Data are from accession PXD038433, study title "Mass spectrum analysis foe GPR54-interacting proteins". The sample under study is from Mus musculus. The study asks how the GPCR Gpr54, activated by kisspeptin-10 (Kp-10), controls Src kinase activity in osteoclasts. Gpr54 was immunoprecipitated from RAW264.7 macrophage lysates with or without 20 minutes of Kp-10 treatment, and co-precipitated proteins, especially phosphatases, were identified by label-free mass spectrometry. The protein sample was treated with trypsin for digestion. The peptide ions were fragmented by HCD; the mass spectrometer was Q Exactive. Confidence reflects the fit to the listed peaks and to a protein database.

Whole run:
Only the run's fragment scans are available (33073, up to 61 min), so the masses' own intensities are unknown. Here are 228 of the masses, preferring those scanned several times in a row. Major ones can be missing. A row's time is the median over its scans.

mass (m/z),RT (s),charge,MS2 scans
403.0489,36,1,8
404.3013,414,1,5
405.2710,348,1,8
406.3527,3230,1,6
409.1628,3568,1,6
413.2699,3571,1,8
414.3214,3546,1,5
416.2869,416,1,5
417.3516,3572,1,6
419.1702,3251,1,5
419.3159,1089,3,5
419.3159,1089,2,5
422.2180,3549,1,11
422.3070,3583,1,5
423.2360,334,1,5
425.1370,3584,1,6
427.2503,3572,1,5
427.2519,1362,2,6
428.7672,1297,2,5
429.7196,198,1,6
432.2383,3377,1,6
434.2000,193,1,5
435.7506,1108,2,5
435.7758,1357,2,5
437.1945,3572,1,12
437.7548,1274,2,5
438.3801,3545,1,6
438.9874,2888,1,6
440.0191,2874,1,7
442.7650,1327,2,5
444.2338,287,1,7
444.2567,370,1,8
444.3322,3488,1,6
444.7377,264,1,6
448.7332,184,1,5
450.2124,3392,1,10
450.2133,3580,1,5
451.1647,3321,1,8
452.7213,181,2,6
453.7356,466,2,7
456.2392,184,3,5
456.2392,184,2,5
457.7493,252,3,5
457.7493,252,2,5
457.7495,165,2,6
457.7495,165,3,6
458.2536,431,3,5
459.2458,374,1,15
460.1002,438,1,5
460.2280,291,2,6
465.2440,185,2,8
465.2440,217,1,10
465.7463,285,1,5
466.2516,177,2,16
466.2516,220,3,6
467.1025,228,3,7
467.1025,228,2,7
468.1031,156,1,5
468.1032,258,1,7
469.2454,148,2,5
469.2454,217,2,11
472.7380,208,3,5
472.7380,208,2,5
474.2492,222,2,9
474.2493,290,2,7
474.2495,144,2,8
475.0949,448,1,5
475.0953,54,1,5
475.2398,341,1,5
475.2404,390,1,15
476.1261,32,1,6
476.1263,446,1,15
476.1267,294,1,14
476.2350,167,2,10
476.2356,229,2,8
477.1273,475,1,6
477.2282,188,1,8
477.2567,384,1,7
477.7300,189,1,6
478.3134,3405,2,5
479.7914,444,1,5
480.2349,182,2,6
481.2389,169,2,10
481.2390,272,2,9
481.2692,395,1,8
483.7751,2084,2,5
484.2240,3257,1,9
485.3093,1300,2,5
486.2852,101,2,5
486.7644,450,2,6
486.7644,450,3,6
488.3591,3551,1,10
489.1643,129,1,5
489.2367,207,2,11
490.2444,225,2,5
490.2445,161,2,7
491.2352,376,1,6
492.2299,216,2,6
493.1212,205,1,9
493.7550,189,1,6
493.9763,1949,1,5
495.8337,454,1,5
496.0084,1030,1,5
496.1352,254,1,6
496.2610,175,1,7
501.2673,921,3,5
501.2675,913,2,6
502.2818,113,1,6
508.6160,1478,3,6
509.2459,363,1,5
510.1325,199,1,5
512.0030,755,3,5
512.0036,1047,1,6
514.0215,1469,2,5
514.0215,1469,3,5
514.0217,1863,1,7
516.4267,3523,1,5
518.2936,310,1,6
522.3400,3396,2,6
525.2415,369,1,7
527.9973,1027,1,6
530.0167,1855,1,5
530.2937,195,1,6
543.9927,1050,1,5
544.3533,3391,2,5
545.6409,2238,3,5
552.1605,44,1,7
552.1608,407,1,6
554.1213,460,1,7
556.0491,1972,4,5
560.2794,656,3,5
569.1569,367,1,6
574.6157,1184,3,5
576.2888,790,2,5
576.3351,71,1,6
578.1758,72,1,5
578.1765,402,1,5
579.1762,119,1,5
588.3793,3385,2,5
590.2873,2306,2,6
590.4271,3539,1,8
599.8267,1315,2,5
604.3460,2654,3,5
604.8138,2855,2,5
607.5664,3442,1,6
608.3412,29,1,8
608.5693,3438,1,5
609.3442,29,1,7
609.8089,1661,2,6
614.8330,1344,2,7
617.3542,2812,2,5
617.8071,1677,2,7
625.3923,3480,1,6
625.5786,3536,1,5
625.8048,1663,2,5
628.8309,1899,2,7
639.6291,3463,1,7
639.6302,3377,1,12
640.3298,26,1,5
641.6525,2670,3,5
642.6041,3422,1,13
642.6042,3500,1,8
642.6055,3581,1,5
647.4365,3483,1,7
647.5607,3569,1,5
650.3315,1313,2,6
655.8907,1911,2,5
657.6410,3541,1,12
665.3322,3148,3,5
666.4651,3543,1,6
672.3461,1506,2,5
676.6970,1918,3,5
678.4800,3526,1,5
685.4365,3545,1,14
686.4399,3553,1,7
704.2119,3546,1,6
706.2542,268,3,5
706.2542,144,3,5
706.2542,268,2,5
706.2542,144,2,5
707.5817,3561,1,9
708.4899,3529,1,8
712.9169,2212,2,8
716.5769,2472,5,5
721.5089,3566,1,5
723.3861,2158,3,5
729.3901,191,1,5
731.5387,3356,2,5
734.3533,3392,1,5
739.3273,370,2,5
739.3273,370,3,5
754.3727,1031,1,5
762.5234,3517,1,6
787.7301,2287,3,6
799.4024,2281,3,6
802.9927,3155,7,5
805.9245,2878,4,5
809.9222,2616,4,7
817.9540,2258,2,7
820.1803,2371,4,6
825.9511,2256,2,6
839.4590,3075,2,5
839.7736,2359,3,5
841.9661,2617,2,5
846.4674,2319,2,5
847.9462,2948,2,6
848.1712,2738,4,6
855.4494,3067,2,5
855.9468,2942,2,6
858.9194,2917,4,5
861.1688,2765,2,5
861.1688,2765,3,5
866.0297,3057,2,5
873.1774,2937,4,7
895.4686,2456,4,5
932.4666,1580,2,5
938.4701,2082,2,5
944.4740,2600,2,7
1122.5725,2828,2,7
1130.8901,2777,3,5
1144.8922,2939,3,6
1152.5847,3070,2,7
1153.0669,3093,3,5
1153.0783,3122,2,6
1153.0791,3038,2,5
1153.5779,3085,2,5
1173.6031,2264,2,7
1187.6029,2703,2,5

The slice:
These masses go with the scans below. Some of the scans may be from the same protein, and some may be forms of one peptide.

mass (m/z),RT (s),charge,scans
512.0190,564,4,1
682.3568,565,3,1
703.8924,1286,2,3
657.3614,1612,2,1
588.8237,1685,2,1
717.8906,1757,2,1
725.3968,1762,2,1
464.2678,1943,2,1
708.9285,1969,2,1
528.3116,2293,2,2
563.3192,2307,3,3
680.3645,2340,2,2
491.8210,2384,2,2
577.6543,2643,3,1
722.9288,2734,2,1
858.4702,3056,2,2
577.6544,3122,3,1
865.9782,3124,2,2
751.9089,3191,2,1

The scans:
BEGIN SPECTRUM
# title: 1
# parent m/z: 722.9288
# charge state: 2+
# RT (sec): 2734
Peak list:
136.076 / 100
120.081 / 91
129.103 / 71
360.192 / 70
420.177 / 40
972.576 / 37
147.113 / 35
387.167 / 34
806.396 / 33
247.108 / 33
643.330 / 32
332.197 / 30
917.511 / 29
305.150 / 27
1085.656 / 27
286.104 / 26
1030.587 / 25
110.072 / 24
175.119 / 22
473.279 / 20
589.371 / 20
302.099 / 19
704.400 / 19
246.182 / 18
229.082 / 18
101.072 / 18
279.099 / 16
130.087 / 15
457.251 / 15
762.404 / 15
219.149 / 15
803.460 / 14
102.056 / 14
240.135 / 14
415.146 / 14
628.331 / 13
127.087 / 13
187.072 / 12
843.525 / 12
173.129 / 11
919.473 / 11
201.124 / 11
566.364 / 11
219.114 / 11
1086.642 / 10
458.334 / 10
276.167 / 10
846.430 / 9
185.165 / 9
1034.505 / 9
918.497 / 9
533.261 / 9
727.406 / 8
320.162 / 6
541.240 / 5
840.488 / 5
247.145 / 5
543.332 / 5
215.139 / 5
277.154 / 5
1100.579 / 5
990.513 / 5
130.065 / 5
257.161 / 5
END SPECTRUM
Putative peptide: [Formyl]-AFLIEEQKIVVK
Certainty: 85%
Source protein: Large ribosomal subunit protein eL34 (Rpl34, Q9D1R9)
Peak labels:
- 101.072: immonium Q
- 102.056: immonium E
- 120.081: immonium F
- 129.103: y1-H2O
- 130.087: y1-NH3
- 147.113: y1
- 219.114: a2
- 246.182: y2
- 247.108: b2
- 332.197: a3
- 360.192: b3
- 458.334: y4
- 473.279: b4
- 543.332: y9++
- 843.525: y7
- 972.576: y8
- 1085.656: y9

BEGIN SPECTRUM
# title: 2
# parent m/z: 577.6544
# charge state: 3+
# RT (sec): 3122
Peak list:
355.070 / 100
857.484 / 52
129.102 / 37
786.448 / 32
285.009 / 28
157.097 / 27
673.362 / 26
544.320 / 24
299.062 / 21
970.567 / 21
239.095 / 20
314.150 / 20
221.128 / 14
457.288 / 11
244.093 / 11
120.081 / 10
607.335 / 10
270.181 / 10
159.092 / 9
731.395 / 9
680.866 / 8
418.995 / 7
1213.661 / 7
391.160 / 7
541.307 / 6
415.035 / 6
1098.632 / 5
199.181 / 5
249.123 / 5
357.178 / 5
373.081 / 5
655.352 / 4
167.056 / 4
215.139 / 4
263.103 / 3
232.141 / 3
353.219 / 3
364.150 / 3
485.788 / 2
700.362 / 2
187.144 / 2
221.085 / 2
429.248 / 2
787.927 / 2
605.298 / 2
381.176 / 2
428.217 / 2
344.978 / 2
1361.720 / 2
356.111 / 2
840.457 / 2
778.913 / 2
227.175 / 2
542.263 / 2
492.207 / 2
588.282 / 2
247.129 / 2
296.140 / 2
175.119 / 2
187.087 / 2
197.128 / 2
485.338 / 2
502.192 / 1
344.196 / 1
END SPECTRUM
Putative peptide: [Carbamyl]-ILTFDQLALESPKGR
Certainty: 85%
Source protein: Large ribosomal subunit protein eL18 (Rpl18, P35980)
Peak labels:
- 120.081: immonium F
- 129.102: a1
- 157.097: b1
- 175.119: y1
- 187.144: int. LT-CO
- 197.128: int. LT-H2O
- 215.139: int. LT
- 221.128: int. TF-CO
- 232.141: y2
- 244.093: int. DQ
- 249.123: int. TF
- 263.103: int. FD
- 270.181: b2
- 353.219: b3-H2O
- 357.178: int. DQL
- 364.150: int. TFD
- 391.160: int. FDQ
- 428.217: int. DQLA
- 429.248: y8++
- 457.288: y4
- 485.788: y9++
- 492.207: int. TFDQ
- 541.307: y10-NH3++
- 544.320: y5
- 607.335: y11++
- 655.352: y6-H2O
- 673.362: y6
- 680.866: y12++
- 731.395: y13++
- 778.913: b14++
- 786.448: y7
- 787.927: y14++
- 840.457: y8-NH3
- 857.484: y8
- 970.567: y9
- 1098.632: y10
- 1213.661: y11

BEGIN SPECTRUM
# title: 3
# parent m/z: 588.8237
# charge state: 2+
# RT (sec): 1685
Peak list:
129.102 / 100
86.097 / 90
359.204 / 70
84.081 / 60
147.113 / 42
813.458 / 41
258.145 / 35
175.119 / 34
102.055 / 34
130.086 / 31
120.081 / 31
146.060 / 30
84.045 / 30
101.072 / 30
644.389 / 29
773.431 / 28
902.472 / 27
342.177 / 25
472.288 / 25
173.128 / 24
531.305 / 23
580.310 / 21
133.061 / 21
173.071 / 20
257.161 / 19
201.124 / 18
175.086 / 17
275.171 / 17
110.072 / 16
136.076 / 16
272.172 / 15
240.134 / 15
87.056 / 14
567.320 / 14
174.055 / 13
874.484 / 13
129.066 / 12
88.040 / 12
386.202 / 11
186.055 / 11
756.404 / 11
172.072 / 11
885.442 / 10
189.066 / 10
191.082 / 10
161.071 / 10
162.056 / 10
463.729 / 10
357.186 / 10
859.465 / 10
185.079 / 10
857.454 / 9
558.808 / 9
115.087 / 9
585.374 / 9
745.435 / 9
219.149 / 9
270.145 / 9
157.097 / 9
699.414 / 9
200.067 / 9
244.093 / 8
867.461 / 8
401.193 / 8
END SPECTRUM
Putative peptide: [Carbamyl]-RAFLIEEQK
Certainty: 75%
Source protein: Large ribosomal subunit protein eL34 (Rpl34, Q9D1R9), if the peptide is right
Peak labels:
- 84.045: immonium E-H2O
- 84.081: immonium K-NH3
- 86.097: immonium L/I
- 101.072: immonium Q
- 102.055: immonium E
- 120.081: immonium F
- 129.102: y1-H2O
- 130.086: y1-NH3
- 147.113: y1
- 257.161: y2-H2O
- 258.145: y2-NH3
- 275.171: y2
- 386.202: y3-H2O
- 401.193: b3-NH3
- 531.305: b4
- 580.310: parent-NH3++
- 644.389: b5
- 745.435: a6
- 756.404: b6-NH3
- 773.431: b6
- 874.484: a7
- 885.442: b7-NH3
- 902.472: b7

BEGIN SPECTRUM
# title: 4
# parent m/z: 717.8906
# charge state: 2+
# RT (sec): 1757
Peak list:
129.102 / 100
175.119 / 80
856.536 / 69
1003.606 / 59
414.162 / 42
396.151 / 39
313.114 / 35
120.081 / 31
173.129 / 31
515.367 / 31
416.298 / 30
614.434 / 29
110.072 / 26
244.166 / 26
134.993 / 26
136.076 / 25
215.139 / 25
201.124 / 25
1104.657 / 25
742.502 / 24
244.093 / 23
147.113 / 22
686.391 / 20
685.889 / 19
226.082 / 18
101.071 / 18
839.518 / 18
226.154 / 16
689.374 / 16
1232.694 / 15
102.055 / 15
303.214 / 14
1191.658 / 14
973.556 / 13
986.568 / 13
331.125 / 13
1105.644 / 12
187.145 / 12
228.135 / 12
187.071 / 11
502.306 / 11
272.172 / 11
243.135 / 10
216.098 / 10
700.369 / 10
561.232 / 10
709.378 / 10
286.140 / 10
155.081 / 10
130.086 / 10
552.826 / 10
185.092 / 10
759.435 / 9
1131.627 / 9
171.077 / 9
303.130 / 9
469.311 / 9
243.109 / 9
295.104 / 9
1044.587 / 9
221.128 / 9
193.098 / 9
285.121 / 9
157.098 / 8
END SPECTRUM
Putative peptide: [Formyl]-TNSTFNQVVLKR
Certainty: 90%
Source protein: Large ribosomal subunit protein eL18 (Rpl18, P35980)
Peak labels:
- 101.071: immonium Q
- 102.055: a1
- 120.081: immonium F
- 175.119: y1
- 216.098: a2
- 226.082: b2-H2O
- 228.135: int. QV
- 243.109: int. NQ
- 244.093: b2
- 303.130: a3
- 303.214: y2
- 313.114: b3-H2O
- 331.125: b3
- 414.162: b4-H2O
- 416.298: y3
- 502.306: y8++
- 515.367: y4
- 552.826: y9++
- 561.232: b5-H2O
- 614.434: y5
- 709.378: parent-NH3++
- 839.518: y7-NH3
- 856.536: y7
- 1003.606: y8
- 1104.657: y9

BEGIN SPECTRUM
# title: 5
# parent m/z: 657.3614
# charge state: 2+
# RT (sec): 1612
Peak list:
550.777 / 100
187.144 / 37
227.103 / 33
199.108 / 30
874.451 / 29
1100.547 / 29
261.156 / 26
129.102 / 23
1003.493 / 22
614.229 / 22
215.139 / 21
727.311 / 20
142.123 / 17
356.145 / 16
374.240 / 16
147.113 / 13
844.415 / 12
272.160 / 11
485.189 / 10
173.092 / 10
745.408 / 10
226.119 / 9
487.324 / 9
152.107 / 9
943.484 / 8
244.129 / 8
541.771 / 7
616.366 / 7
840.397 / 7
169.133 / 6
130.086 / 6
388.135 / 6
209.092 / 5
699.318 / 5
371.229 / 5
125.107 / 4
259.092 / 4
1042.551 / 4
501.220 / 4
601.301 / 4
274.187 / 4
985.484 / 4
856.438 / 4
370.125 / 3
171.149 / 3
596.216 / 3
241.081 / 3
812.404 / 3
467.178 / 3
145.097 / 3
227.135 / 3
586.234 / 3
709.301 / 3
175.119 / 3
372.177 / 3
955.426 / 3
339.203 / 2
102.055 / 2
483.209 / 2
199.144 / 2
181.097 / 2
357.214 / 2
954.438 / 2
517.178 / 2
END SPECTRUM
Putative peptide: TAVVVGTVTD[Dehydrated]DVR
Certainty: 15%
Next best: TAVVVGTVTDD[Dehydrated]VR - 15%; TAVVVGTVT[Dehydrated]DDVR - 5%; TAVVVGT[Dehydrated]VTDDVR - 5%
The fragments leave the site open.
Source protein: Large ribosomal subunit protein eL18 (Rpl18, P35980), if the peptide is right
Peak labels, taking the likeliest candidate:
- 145.097: a2
- 173.092: b2
- 175.119: y1
- 272.160: b3
- 274.187: y2
- 371.229: b4
- 844.415: y8
- 943.484: y9
- 1042.551: y10

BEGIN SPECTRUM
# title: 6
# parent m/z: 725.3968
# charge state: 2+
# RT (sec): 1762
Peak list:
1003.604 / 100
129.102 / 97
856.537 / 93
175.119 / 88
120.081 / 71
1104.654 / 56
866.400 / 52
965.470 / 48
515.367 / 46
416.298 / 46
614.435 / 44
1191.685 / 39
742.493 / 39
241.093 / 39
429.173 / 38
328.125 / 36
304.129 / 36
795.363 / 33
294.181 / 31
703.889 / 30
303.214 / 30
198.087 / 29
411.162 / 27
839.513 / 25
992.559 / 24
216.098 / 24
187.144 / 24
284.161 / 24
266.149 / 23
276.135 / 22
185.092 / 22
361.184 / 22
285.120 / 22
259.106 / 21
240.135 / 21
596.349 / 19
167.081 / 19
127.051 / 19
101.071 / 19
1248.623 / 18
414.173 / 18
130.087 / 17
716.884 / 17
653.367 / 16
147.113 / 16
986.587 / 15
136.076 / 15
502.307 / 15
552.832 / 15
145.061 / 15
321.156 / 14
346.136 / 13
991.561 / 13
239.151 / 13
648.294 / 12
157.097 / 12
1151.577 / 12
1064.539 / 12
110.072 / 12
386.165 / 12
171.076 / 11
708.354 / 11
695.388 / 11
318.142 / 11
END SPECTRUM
Relative to scan 4, the neutral mass is about 15.01 Da heavier. The peaks in common include that scan's y3, y4, y5, y7, y8, y8++, y9 and y9++. Moved by the same mass: scan 4's b2 to 259.106, b3 to 346.136.
Putative peptide: [Carbamyl]-TNSTFNQVVLKR
Certainty: 90%
Source protein: Large ribosomal subunit protein eL18 (Rpl18, P35980)
Peak labels:
- 101.071: immonium Q
- 120.081: immonium F
- 145.061: b1
- 175.119: y1
- 241.093: b2-H2O
- 259.106: b2
- 303.214: y2
- 318.142: a3
- 328.125: b3-H2O
- 346.136: b3
- 416.298: y3
- 429.173: b4-H2O
- 502.307: y8++
- 515.367: y4
- 552.832: y9++
- 596.349: y10++
- 614.435: y5
- 653.367: y11++
- 716.884: parent-NH3++
- 742.493: y6
- 839.513: y7-NH3
- 856.537: y7
- 986.587: y8-NH3
- 1003.604: y8
- 1104.654: y9
- 1191.685: y10

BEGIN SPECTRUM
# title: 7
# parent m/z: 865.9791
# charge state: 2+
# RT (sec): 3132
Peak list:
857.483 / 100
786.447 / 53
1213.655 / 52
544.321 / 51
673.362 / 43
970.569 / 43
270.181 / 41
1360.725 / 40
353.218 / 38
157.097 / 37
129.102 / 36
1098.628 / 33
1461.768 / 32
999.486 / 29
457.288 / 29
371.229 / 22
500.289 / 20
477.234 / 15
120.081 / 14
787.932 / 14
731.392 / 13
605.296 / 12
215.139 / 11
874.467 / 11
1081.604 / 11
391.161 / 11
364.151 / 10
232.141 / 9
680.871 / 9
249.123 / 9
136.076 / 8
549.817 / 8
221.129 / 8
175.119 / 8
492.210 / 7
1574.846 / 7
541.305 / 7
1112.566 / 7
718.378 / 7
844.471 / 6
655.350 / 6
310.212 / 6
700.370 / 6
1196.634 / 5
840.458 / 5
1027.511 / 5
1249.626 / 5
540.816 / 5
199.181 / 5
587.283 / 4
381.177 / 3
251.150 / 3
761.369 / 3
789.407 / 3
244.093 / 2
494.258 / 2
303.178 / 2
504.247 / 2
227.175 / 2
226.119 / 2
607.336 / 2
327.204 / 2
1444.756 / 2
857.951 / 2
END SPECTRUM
Same neutral mass as scan 2, in a different charge state and at about the same time. The peaks in common include scan 2's y8, y9, y10, y11, y11++, y12++, y13++ and y14++.
Putative peptide: [Carbamyl]-ILTFDQLALESPKGR
Certainty: 85%
Source protein: Large ribosomal subunit protein eL18 (Rpl18, P35980)
Peak labels:
- 120.081: immonium F
- 129.102: a1
- 157.097: b1
- 175.119: y1
- 215.139: int. LT
- 221.129: int. TF-CO
- 232.141: y2
- 244.093: int. DQ
- 249.123: int. TF
- 270.181: b2
- 353.218: b3-H2O
- 364.151: int. TFD
- 371.229: b3
- 391.161: int. FDQ
- 457.288: y4
- 477.234: int. LTFD
- 492.210: int. TFDQ
- 500.289: b4-H2O
- 504.247: int. FDQL
- 540.816: y10-H2O++
- 541.305: y10-NH3++
- 544.321: y5
- 549.817: y10++
- 607.336: y11++
- 655.350: y6-H2O
- 673.362: y6
- 680.871: y12++
- 731.392: y13++
- 786.447: y7
- 787.932: y14++
- 840.458: y8-NH3
- 857.483: y8
- 874.467: b7
- 970.569: y9
- 1081.604: y10-NH3
- 1098.628: y10
- 1196.634: y11-NH3
- 1213.655: y11
- 1360.725: y12
- 1444.756: y13-NH3
- 1461.768: y13
- 1574.846: y14

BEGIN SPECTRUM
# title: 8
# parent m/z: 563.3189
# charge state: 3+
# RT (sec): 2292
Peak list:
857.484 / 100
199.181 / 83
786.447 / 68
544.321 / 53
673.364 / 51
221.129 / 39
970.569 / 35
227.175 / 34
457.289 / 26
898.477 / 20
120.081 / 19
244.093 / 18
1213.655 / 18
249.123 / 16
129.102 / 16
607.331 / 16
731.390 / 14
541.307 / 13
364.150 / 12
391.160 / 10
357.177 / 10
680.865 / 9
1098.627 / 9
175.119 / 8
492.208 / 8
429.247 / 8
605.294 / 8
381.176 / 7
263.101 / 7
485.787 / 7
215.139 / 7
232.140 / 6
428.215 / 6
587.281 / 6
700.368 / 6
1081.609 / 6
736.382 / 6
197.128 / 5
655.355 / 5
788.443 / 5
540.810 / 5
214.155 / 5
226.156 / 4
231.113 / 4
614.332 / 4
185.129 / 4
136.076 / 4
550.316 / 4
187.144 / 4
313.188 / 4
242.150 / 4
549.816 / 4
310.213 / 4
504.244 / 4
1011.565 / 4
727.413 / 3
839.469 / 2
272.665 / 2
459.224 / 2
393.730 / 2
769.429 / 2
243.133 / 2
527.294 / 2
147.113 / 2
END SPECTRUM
Against scan 2, this peptide measures about 43.01 Da lighter. Recurring here: that scan's y8++, y9, y9++, y10, y11, y11++, y12++ and y13++. Moved by the same mass: scan 2's b2 to 227.175.
Putative peptide: ILTFDQLALESPKGR
Certainty: 99%
Source protein: Large ribosomal subunit protein eL18 (Rpl18, P35980)
Peak labels:
- 120.081: immonium F
- 175.119: y1
- 185.129: int. LA
- 187.144: int. LT-CO
- 197.128: int. LT-H2O
- 199.181: a2
- 214.155: int. QL-CO
- 215.139: int. LT
- 221.129: int. TF-CO
- 226.156: int. PK
- 227.175: b2
- 231.113: int. TF-H2O
- 232.140: y2
- 242.150: int. QL
- 243.133: int. LE
- 244.093: int. DQ
- 249.123: int. TF
- 263.101: int. FD
- 272.665: y5++
- 310.213: b3-H2O
- 313.188: int. QLA
- 357.177: int. DQL
- 364.150: int. TFD
- 391.160: int. FDQ
- 393.730: y7++
- 428.215: int. DQLA
- 429.247: y8++
- 457.289: y4
- 485.787: y9++
- 492.208: int. TFDQ
- 504.244: int. FDQL
- 527.294: y5-NH3
- 540.810: y10-H2O++
- 541.307: y10-NH3++
- 544.321: y5
- 549.816: y10++
- 550.316: y10++ iso1
- 607.331: y11++
- 655.355: y6-H2O
- 673.364: y6
- 680.865: y12++
- 700.368: b6-H2O
- 731.390: y13++
- 769.429: y7-NH3
- 786.447: y7
- 839.469: y8-H2O
- 857.484: y8
- 970.569: y9
- 1081.609: y10-NH3
- 1098.627: y10
- 1213.655: y11

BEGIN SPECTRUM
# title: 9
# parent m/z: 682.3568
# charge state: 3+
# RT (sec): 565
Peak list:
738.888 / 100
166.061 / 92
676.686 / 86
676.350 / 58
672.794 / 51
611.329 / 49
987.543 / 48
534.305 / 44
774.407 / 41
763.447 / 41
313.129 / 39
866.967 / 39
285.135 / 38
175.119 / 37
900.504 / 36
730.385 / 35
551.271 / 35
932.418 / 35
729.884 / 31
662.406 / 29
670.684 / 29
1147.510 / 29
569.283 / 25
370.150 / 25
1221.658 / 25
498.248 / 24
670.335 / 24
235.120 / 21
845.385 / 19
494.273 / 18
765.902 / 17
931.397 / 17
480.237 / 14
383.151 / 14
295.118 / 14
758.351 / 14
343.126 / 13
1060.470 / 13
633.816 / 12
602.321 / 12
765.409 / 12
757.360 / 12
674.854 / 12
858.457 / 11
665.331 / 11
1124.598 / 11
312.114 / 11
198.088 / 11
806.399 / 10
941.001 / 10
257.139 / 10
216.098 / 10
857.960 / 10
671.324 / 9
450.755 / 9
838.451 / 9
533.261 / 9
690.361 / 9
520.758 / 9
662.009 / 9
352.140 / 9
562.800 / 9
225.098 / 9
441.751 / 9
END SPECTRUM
Putative peptide: [Formyl]-HFGKAPGTPHSHTKPYVR
Certainty: 90%
Source protein: Large ribosomal subunit protein eL18 (Rpl18, P35980)
Peak labels:
- 166.061: b1
- 175.119: y1
- 225.098: int. HS
- 235.120: int. PH
- 285.135: a2
- 295.118: b2-H2O
- 313.129: b2
- 352.140: b3-H2O
- 370.150: b3
- 441.751: y7-H2O++
- 450.755: y7++
- 480.237: b4-H2O
- 494.273: y8++
- 498.248: b4
- 520.758: b10-H2O++
- 534.305: y4
- 551.271: b5-H2O
- 562.800: y9++
- 569.283: b5
- 602.321: y10-H2O++
- 611.329: y10++
- 662.406: y5
- 676.350: parent-H2O+++
- 676.686: parent-NH3+++
- 690.361: y12++
- 729.884: y13-H2O++
- 730.385: y13-NH3++
- 738.888: y13++
- 763.447: y6
- 765.409: y14-H2O++
- 765.902: y14-NH3++
- 774.407: y14++
- 806.399: b8-H2O
- 838.451: y15++
- 857.960: y16-H2O++
- 858.457: y16-NH3++
- 866.967: y16++
- 900.504: y7
- 987.543: y8
- 1124.598: y9
- 1221.658: y10

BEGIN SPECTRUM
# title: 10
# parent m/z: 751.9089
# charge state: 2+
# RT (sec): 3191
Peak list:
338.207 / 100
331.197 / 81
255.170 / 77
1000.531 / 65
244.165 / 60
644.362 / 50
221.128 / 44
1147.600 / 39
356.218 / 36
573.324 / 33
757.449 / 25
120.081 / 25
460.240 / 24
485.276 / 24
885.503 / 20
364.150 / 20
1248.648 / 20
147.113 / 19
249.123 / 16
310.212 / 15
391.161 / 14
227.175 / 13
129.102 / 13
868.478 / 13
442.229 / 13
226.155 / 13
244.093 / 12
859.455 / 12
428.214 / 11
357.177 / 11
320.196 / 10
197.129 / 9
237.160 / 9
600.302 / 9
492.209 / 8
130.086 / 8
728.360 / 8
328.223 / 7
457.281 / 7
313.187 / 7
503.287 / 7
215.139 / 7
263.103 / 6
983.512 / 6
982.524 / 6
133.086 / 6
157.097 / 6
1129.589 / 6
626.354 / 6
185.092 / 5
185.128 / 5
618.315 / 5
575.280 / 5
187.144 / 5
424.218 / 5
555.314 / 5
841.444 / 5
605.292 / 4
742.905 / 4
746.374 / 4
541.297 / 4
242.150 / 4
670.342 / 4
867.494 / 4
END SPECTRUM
Putative peptide: no peptide assigned

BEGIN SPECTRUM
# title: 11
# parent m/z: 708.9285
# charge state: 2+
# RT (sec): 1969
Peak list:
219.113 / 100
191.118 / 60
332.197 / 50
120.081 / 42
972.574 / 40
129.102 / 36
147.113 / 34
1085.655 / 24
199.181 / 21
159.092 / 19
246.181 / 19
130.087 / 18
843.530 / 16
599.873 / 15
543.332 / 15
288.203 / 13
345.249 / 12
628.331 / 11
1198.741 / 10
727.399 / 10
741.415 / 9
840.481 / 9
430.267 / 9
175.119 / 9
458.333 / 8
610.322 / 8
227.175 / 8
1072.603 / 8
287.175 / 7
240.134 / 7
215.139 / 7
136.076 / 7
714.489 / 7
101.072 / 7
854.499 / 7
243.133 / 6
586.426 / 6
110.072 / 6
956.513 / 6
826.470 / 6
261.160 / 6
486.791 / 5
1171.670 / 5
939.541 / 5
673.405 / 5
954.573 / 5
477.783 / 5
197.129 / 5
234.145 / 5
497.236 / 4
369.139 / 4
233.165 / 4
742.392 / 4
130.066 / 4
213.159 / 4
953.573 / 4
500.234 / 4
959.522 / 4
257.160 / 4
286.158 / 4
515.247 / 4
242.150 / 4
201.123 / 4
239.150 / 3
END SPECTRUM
Compared with scan 1, the neutral mass is about 28.00 Da lighter. The peaks in common include that scan's y1, y2, y4, y7, y8, y9 and y9++. Moved by the same mass: that scan's b2 to 219.113, b3 to 332.197.
Putative peptide: AFLIEEQKIVVK
Certainty: 99%
Source protein: Large ribosomal subunit protein eL34 (Rpl34, Q9D1R9)
Peak labels:
- 101.072: immonium Q
- 120.081: immonium F
- 129.102: y1-H2O
- 130.087: y1-NH3
- 147.113: y1
- 191.118: a2
- 199.181: int. LI-CO
- 213.159: int. IV
- 215.139: int. IE-CO
- 219.113: b2
- 227.175: int. LI
- 233.165: int. FL-CO
- 243.133: int. IE
- 246.181: y2
- 257.160: int. QK
- 261.160: int. FL
- 332.197: b3
- 345.249: y3
- 458.333: y4
- 477.783: y8-H2O++
- 486.791: y8++
- 500.234: int. IEEQ
- 515.247: int. EEQK
- 543.332: y9++
- 586.426: y5
- 599.873: y10++
- 673.405: y11++
- 714.489: y6
- 843.530: y7
- 959.522: b8
- 972.574: y8
- 1072.603: b9
- 1085.655: y9
- 1171.670: b10
- 1198.741: y10

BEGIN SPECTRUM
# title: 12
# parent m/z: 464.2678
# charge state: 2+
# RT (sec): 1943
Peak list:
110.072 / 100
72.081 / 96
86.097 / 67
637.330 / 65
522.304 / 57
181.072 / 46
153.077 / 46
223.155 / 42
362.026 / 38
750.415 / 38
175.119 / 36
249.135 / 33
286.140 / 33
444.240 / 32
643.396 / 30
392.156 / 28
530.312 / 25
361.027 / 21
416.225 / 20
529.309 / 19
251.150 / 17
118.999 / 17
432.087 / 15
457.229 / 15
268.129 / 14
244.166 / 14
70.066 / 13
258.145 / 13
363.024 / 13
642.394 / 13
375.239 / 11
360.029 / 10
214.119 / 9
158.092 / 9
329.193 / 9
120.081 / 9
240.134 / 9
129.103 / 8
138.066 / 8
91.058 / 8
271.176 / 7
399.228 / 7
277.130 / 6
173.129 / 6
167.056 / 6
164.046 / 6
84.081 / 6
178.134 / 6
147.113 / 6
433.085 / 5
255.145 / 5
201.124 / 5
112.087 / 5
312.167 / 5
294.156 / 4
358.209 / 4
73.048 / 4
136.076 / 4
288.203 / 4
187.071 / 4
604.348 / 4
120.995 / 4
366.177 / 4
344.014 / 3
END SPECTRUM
Putative peptide: [Formyl]-GTVLLSGPR
Certainty: 80%
Source protein: Large ribosomal subunit protein eL18 (Rpl18, P35980), if the peptide is right
Peak labels:
- 70.066: immonium P
- 72.081: immonium V
- 86.097: immonium L/I
- 112.087: immonium R-NH3
- 158.092: y1-NH3
- 175.119: y1
- 187.071: b2
- 255.145: y2-NH3
- 258.145: a3
- 268.129: b3-H2O
- 286.140: b3
- 312.167: y3-NH3
- 329.193: y3
- 399.228: b4
- 416.225: y4
- 529.309: y5
- 642.394: y6

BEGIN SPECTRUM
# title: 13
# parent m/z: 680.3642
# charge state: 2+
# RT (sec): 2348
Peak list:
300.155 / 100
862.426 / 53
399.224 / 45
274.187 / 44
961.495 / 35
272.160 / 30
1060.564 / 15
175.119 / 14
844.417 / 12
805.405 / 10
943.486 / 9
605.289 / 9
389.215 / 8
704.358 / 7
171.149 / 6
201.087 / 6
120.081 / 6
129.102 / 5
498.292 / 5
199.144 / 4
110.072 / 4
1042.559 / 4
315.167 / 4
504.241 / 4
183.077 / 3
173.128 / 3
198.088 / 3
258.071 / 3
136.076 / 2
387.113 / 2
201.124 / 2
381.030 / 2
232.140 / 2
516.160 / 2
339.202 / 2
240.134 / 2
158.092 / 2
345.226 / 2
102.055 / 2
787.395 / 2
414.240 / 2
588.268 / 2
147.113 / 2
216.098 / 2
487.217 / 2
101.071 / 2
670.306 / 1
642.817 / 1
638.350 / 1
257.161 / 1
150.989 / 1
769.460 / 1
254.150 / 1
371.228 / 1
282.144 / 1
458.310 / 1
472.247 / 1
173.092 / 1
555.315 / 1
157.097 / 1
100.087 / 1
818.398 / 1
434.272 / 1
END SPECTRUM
Putative peptide: [Formyl]-TAVVVGTVTDDVR
Certainty: 90%
Source protein: Large ribosomal subunit protein eL18 (Rpl18, P35980)
Peak labels:
- 102.055: a1
- 129.102: int. VG-CO
- 157.097: int. VG
- 158.092: y1-NH3
- 171.149: int. VV-CO
- 173.092: a2
- 173.128: int. TV-CO
- 175.119: y1
- 183.077: b2-H2O
- 199.144: int. VV
- 201.087: b2
- 201.124: int. TV
- 257.161: y2-NH3
- 272.160: a3
- 274.187: y2
- 282.144: b3-H2O
- 300.155: b3
- 371.228: a4
- 389.215: y3
- 399.224: b4
- 472.247: y9-H2O++
- 487.217: y4-NH3
- 498.292: b5
- 504.241: y4
- 555.315: b6
- 588.268: y5-NH3
- 605.289: y5
- 638.350: b7-H2O
- 704.358: y6
- 787.395: y7-H2O
- 805.405: y7
- 844.417: y8-H2O
- 862.426: y8
- 943.486: y9-H2O
- 961.495: y9
- 1042.559: y10-H2O
- 1060.564: y10

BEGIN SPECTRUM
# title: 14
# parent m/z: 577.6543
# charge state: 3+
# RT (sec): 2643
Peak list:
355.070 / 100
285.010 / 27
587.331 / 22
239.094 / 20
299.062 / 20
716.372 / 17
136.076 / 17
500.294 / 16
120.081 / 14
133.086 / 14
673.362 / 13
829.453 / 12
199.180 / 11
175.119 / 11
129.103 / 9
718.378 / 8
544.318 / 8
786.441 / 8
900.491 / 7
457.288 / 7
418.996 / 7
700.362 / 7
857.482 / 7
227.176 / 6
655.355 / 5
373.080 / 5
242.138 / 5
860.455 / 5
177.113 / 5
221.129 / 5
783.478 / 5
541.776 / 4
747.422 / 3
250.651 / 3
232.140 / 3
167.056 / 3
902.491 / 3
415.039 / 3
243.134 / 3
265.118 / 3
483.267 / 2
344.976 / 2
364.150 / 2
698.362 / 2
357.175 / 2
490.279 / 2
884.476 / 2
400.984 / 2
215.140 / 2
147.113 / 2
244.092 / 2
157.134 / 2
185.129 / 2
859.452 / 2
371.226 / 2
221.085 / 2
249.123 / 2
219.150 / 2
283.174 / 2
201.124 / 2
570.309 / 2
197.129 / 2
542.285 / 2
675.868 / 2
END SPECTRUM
Compared with scan 8, this peptide measures about 43.01 Da heavier. Recurring here: that scan's b2, y1 and y2. Moved by the same mass: scan 8's y4 to 500.294, y5 to 587.331, y6 to 716.372, y7 to 829.453, y8 to 900.491.
Putative peptide: ILTFDQLALESPK[Carbamyl]GR
Certainty: 90%
Source protein: Large ribosomal subunit protein eL18 (Rpl18, P35980)
Peak labels:
- 120.081: immonium F
- 175.119: y1
- 199.180: a2
- 227.176: b2
- 232.140: y2
- 242.138: y4-NH3++
- 250.651: y4++
- 357.175: int. DQL
- 364.150: int. TFD
- 457.288: b4-H2O
- 483.267: y4-NH3
- 500.294: y4
- 587.331: y5
- 698.362: y6-H2O
- 700.362: b6-H2O
- 716.372: y6
- 718.378: b6
- 829.453: y7
- 900.491: y8
- 902.491: b8

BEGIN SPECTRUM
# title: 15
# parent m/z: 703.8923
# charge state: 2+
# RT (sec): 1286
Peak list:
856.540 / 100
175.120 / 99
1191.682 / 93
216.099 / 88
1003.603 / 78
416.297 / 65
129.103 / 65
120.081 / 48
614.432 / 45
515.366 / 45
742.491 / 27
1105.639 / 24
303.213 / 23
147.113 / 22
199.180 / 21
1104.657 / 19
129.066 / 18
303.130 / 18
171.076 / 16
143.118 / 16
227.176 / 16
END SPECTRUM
Against scan 4, the neutral mass is about 28.00 Da lighter. Recurring here: that scan's y1, y2, y3, y4, y5, y7, y8 and y9. Shifted by that mass: that scan's b2 to 216.099, b3 to 303.130.
Putative peptide: TNSTFNQVVLKR
Certainty: 99%
Source protein: Large ribosomal subunit protein eL18 (Rpl18, P35980)
Peak labels:
- 120.081: immonium F
- 175.120: y1
- 216.099: b2
- 303.130: b3
- 303.213: y2
- 416.297: y3
- 515.366: y4
- 614.432: y5
- 742.491: y6
- 856.540: y7
- 1003.603: y8
- 1104.657: y9
- 1191.682: y10

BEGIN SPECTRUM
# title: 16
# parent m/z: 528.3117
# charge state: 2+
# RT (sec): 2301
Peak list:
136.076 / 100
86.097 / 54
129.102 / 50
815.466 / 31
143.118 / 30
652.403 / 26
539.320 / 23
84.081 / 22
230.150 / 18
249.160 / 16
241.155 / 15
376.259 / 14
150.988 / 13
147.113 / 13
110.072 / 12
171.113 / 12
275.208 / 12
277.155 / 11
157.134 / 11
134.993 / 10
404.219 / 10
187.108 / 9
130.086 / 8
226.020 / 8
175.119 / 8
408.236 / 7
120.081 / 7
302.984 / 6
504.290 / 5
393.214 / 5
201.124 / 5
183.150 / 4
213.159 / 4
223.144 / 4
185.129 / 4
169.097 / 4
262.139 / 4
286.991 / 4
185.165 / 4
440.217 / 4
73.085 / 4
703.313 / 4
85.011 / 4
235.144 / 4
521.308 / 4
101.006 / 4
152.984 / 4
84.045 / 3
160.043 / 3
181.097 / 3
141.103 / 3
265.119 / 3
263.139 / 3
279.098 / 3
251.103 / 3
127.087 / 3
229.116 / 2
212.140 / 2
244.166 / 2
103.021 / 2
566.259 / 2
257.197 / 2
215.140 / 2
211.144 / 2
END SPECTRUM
Putative peptide: [Formyl]-IVYLYTKK
Certainty: 85%
Source protein: Large ribosomal subunit protein eL34 (Rpl34, Q9D1R9)
Peak labels:
- 84.081: immonium K-NH3
- 86.097: immonium L/I
- 129.102: y1-H2O
- 130.086: y1-NH3
- 136.076: immonium Y
- 147.113: y1
- 212.140: int. TK-H2O
- 213.159: a2
- 223.144: b2-H2O
- 230.150: int. TK
- 235.144: int. VY-CO
- 241.155: b2
- 249.160: int. YL-CO
- 257.197: y2-H2O
- 263.139: int. VY
- 265.119: int. YT
- 275.208: y2
- 277.155: int. YL
- 376.259: y3
- 393.214: int. YTK
- 404.219: b3
- 408.236: y6++
- 440.217: int. YLY
- 521.308: y4-H2O
- 539.320: y4
- 652.403: y5
- 815.466: y6

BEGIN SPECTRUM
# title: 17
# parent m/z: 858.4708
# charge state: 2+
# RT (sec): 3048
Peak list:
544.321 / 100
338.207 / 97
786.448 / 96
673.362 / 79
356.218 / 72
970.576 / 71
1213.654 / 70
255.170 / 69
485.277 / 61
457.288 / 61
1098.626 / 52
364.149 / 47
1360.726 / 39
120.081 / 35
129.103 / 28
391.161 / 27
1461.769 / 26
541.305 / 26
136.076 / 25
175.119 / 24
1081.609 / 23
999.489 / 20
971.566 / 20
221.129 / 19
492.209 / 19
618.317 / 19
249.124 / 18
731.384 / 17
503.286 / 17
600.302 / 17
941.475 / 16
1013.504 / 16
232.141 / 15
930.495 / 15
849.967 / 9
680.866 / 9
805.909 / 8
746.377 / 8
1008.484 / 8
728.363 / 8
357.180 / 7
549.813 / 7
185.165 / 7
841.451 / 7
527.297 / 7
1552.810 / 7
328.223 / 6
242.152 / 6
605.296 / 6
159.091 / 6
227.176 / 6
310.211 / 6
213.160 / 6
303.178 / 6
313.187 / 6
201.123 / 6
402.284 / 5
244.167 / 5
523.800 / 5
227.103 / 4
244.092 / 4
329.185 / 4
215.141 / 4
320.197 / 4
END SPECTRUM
Compared with scan 8, this peptide measures about 27.99 Da heavier. The peaks in common include that scan's y6, y7, y9, y10, y10++, y11, y12++ and y13++. Moved by the same mass: that scan's b2 to 255.170.
Putative peptide: [Formyl]-ILTFDQLALESPKGR
Certainty: 90%
Source protein: Large ribosomal subunit protein eL18 (Rpl18, P35980)
Peak labels:
- 120.081: immonium F
- 175.119: y1
- 215.141: int. LT
- 221.129: int. TF-CO
- 227.176: a2
- 232.141: y2
- 242.152: int. QL
- 244.092: int. DQ
- 249.124: int. TF
- 255.170: b2
- 313.187: int. QLA
- 328.223: a3
- 338.207: b3-H2O
- 356.218: b3
- 357.180: int. DQL
- 364.149: int. TFD
- 391.161: int. FDQ
- 457.288: y4
- 485.277: b4-H2O
- 492.209: int. TFDQ
- 503.286: b4
- 527.297: y5-NH3
- 541.305: y10-NH3++
- 544.321: y5
- 549.813: y10++
- 600.302: b5-H2O
- 618.317: b5
- 673.362: y6
- 680.866: y12++
- 728.363: b6-H2O
- 731.384: y13++
- 746.377: b6
- 786.448: y7
- 841.451: b7-H2O
- 930.495: b8
- 970.576: y9
- 1081.609: y10-NH3
- 1098.626: y10
- 1213.654: y11
- 1360.726: y12
- 1461.769: y13

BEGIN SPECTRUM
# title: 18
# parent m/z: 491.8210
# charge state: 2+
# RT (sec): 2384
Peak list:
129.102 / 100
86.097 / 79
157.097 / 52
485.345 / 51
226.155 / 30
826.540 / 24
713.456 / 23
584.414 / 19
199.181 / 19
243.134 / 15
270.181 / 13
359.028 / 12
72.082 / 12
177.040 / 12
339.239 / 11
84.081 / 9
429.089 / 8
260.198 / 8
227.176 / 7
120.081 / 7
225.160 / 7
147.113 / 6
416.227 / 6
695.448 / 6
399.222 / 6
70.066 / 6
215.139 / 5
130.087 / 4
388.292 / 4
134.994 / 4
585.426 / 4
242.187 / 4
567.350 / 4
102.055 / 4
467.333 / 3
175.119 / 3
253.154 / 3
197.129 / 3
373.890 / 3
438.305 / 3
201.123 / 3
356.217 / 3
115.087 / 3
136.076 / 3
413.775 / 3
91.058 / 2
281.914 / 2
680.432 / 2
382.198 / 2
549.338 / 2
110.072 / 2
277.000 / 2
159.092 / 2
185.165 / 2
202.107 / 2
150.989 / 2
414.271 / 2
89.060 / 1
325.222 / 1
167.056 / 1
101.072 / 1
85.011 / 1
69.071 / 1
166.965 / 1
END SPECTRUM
Putative peptide: [Carbamyl]-ILEVPKLK
Certainty: 85%
Source protein: Large ribosomal subunit protein eL18 (Rpl18, P35980)
Peak labels:
- 70.066: immonium P
- 72.082: immonium V
- 84.081: immonium K-NH3
- 86.097: immonium L/I
- 102.055: immonium E
- 129.102: a1
- 130.087: y1-NH3
- 147.113: y1
- 157.097: b1
- 197.129: int. VP
- 215.139: int. LE-CO
- 226.155: int. PK
- 242.187: a2
- 243.134: int. LE
- 260.198: y2
- 270.181: b2
- 325.222: int. VPK
- 339.239: int. PKL
- 388.292: y3
- 399.222: b3
- 413.775: y7++
- 438.305: int. VPKL
- 467.333: y4-H2O
- 485.345: y4
- 584.414: y5
- 695.448: y6-H2O
- 713.456: y6
- 826.540: y7

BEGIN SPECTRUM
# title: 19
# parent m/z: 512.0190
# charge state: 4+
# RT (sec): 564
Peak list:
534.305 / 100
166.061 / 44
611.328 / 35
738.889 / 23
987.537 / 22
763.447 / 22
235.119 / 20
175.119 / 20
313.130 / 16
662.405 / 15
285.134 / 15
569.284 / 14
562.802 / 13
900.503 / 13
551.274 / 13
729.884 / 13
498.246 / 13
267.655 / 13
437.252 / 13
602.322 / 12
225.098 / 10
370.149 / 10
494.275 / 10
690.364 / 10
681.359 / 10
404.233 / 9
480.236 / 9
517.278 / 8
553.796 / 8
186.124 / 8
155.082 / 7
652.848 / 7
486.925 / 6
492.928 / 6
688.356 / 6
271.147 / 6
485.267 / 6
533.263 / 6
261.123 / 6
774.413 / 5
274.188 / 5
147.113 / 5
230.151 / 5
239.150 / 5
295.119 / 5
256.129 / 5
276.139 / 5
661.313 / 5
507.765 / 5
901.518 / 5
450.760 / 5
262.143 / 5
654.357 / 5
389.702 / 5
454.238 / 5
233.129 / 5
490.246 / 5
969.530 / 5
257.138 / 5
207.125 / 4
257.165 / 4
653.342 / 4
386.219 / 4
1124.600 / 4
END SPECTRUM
The same neutral mass as scan 9, at another charge and at about the same time. The peaks in common include scan 9's y8, y8++, y9, y9++, y10++, y12++, y13++ and y14++.
Putative peptide: [Formyl]-HFGKAPGTPHSHTKPYVR
Certainty: 90%
Source protein: Large ribosomal subunit protein eL18 (Rpl18, P35980)
Peak labels:
- 155.082: int. PG
- 166.061: b1
- 175.119: y1
- 186.124: int. GK
- 207.125: int. PH-CO
- 225.098: int. HS
- 230.151: int. TK
- 233.129: int. PY-CO
- 235.119: int. PH
- 256.129: int. PGT
- 257.165: y2-NH3
- 261.123: int. PY
- 267.655: y4++
- 274.188: y2
- 276.139: b5-H2O++
- 285.134: a2
- 295.119: b2-H2O
- 313.130: b2
- 370.149: b3
- 404.233: int. FGKA
- 437.252: y3
- 450.760: y7++
- 454.238: int. SHTK
- 480.236: b4-H2O
- 485.267: y8-H2O++
- 492.928: y13+++
- 494.275: y8++
- 498.246: b4
- 507.765: parent-NH3++++
- 517.278: y4-NH3
- 534.305: y4
- 551.274: b5-H2O
- 553.796: y9-H2O++
- 562.802: y9++
- 569.284: b5
- 602.322: y10-H2O++
- 611.328: y10++
- 652.848: y11-H2O++
- 653.342: y11-NH3++
- 662.405: y5
- 681.359: y12-H2O++
- 688.356: int. PHSHTK
- 690.364: y12++
- 729.884: y13-H2O++
- 738.889: y13++
- 763.447: y6
- 774.413: y14++
- 900.503: y7
- 969.530: y8-H2O
- 987.537: y8
- 1124.600: y9

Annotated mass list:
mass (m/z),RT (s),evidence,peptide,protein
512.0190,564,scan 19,[Formyl]-HFGKAPGTPHSHTKPYVR,Rpl18
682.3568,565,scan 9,[Formyl]-HFGKAPGTPHSHTKPYVR,Rpl18
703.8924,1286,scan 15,TNSTFNQVVLKR,Rpl18
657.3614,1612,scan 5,TAVVVGTVTD[Dehydrated]DVR (only a guess),"Rpl18, if the peptide is right"
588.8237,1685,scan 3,[Carbamyl]-RAFLIEEQK (uncertain),"Rpl34, if the peptide is right"
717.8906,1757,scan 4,[Formyl]-TNSTFNQVVLKR,Rpl18
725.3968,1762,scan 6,[Carbamyl]-TNSTFNQVVLKR,Rpl18
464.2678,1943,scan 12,[Formyl]-GTVLLSGPR (uncertain),"Rpl18, if the peptide is right"
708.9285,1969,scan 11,AFLIEEQKIVVK,Rpl34
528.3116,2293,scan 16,[Formyl]-IVYLYTKK,Rpl34
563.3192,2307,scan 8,ILTFDQLALESPKGR,Rpl18
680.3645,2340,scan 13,[Formyl]-TAVVVGTVTDDVR,Rpl18
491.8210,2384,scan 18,[Carbamyl]-ILEVPKLK,Rpl18
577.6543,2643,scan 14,ILTFDQLALESPK[Carbamyl]GR,Rpl18
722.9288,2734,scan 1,[Formyl]-AFLIEEQKIVVK,Rpl34
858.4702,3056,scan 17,[Formyl]-ILTFDQLALESPKGR,Rpl18
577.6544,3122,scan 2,[Carbamyl]-ILTFDQLALESPKGR,Rpl18
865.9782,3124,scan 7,[Carbamyl]-ILTFDQLALESPKGR,Rpl18
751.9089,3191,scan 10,not assigned,-

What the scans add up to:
- Scans 1, 11 and 16: 2 peptides of Large ribosomal subunit protein eL34 (Rpl34, Q9D1R9). These scans cover residues 30-37 and 94-105 of its 117 residues. Scan 3 may belong here too.
- Scans 2, 4, 6, 7, 8, 9, 13, 14, 15, 17, 18 and 19: 5 peptides of Large ribosomal subunit protein eL18 (Rpl18, P35980). These scans cover residues 39-50, 79-99, 120-134 and 151-168 of its 188 residues. Scans 5 and 12 may belong here too.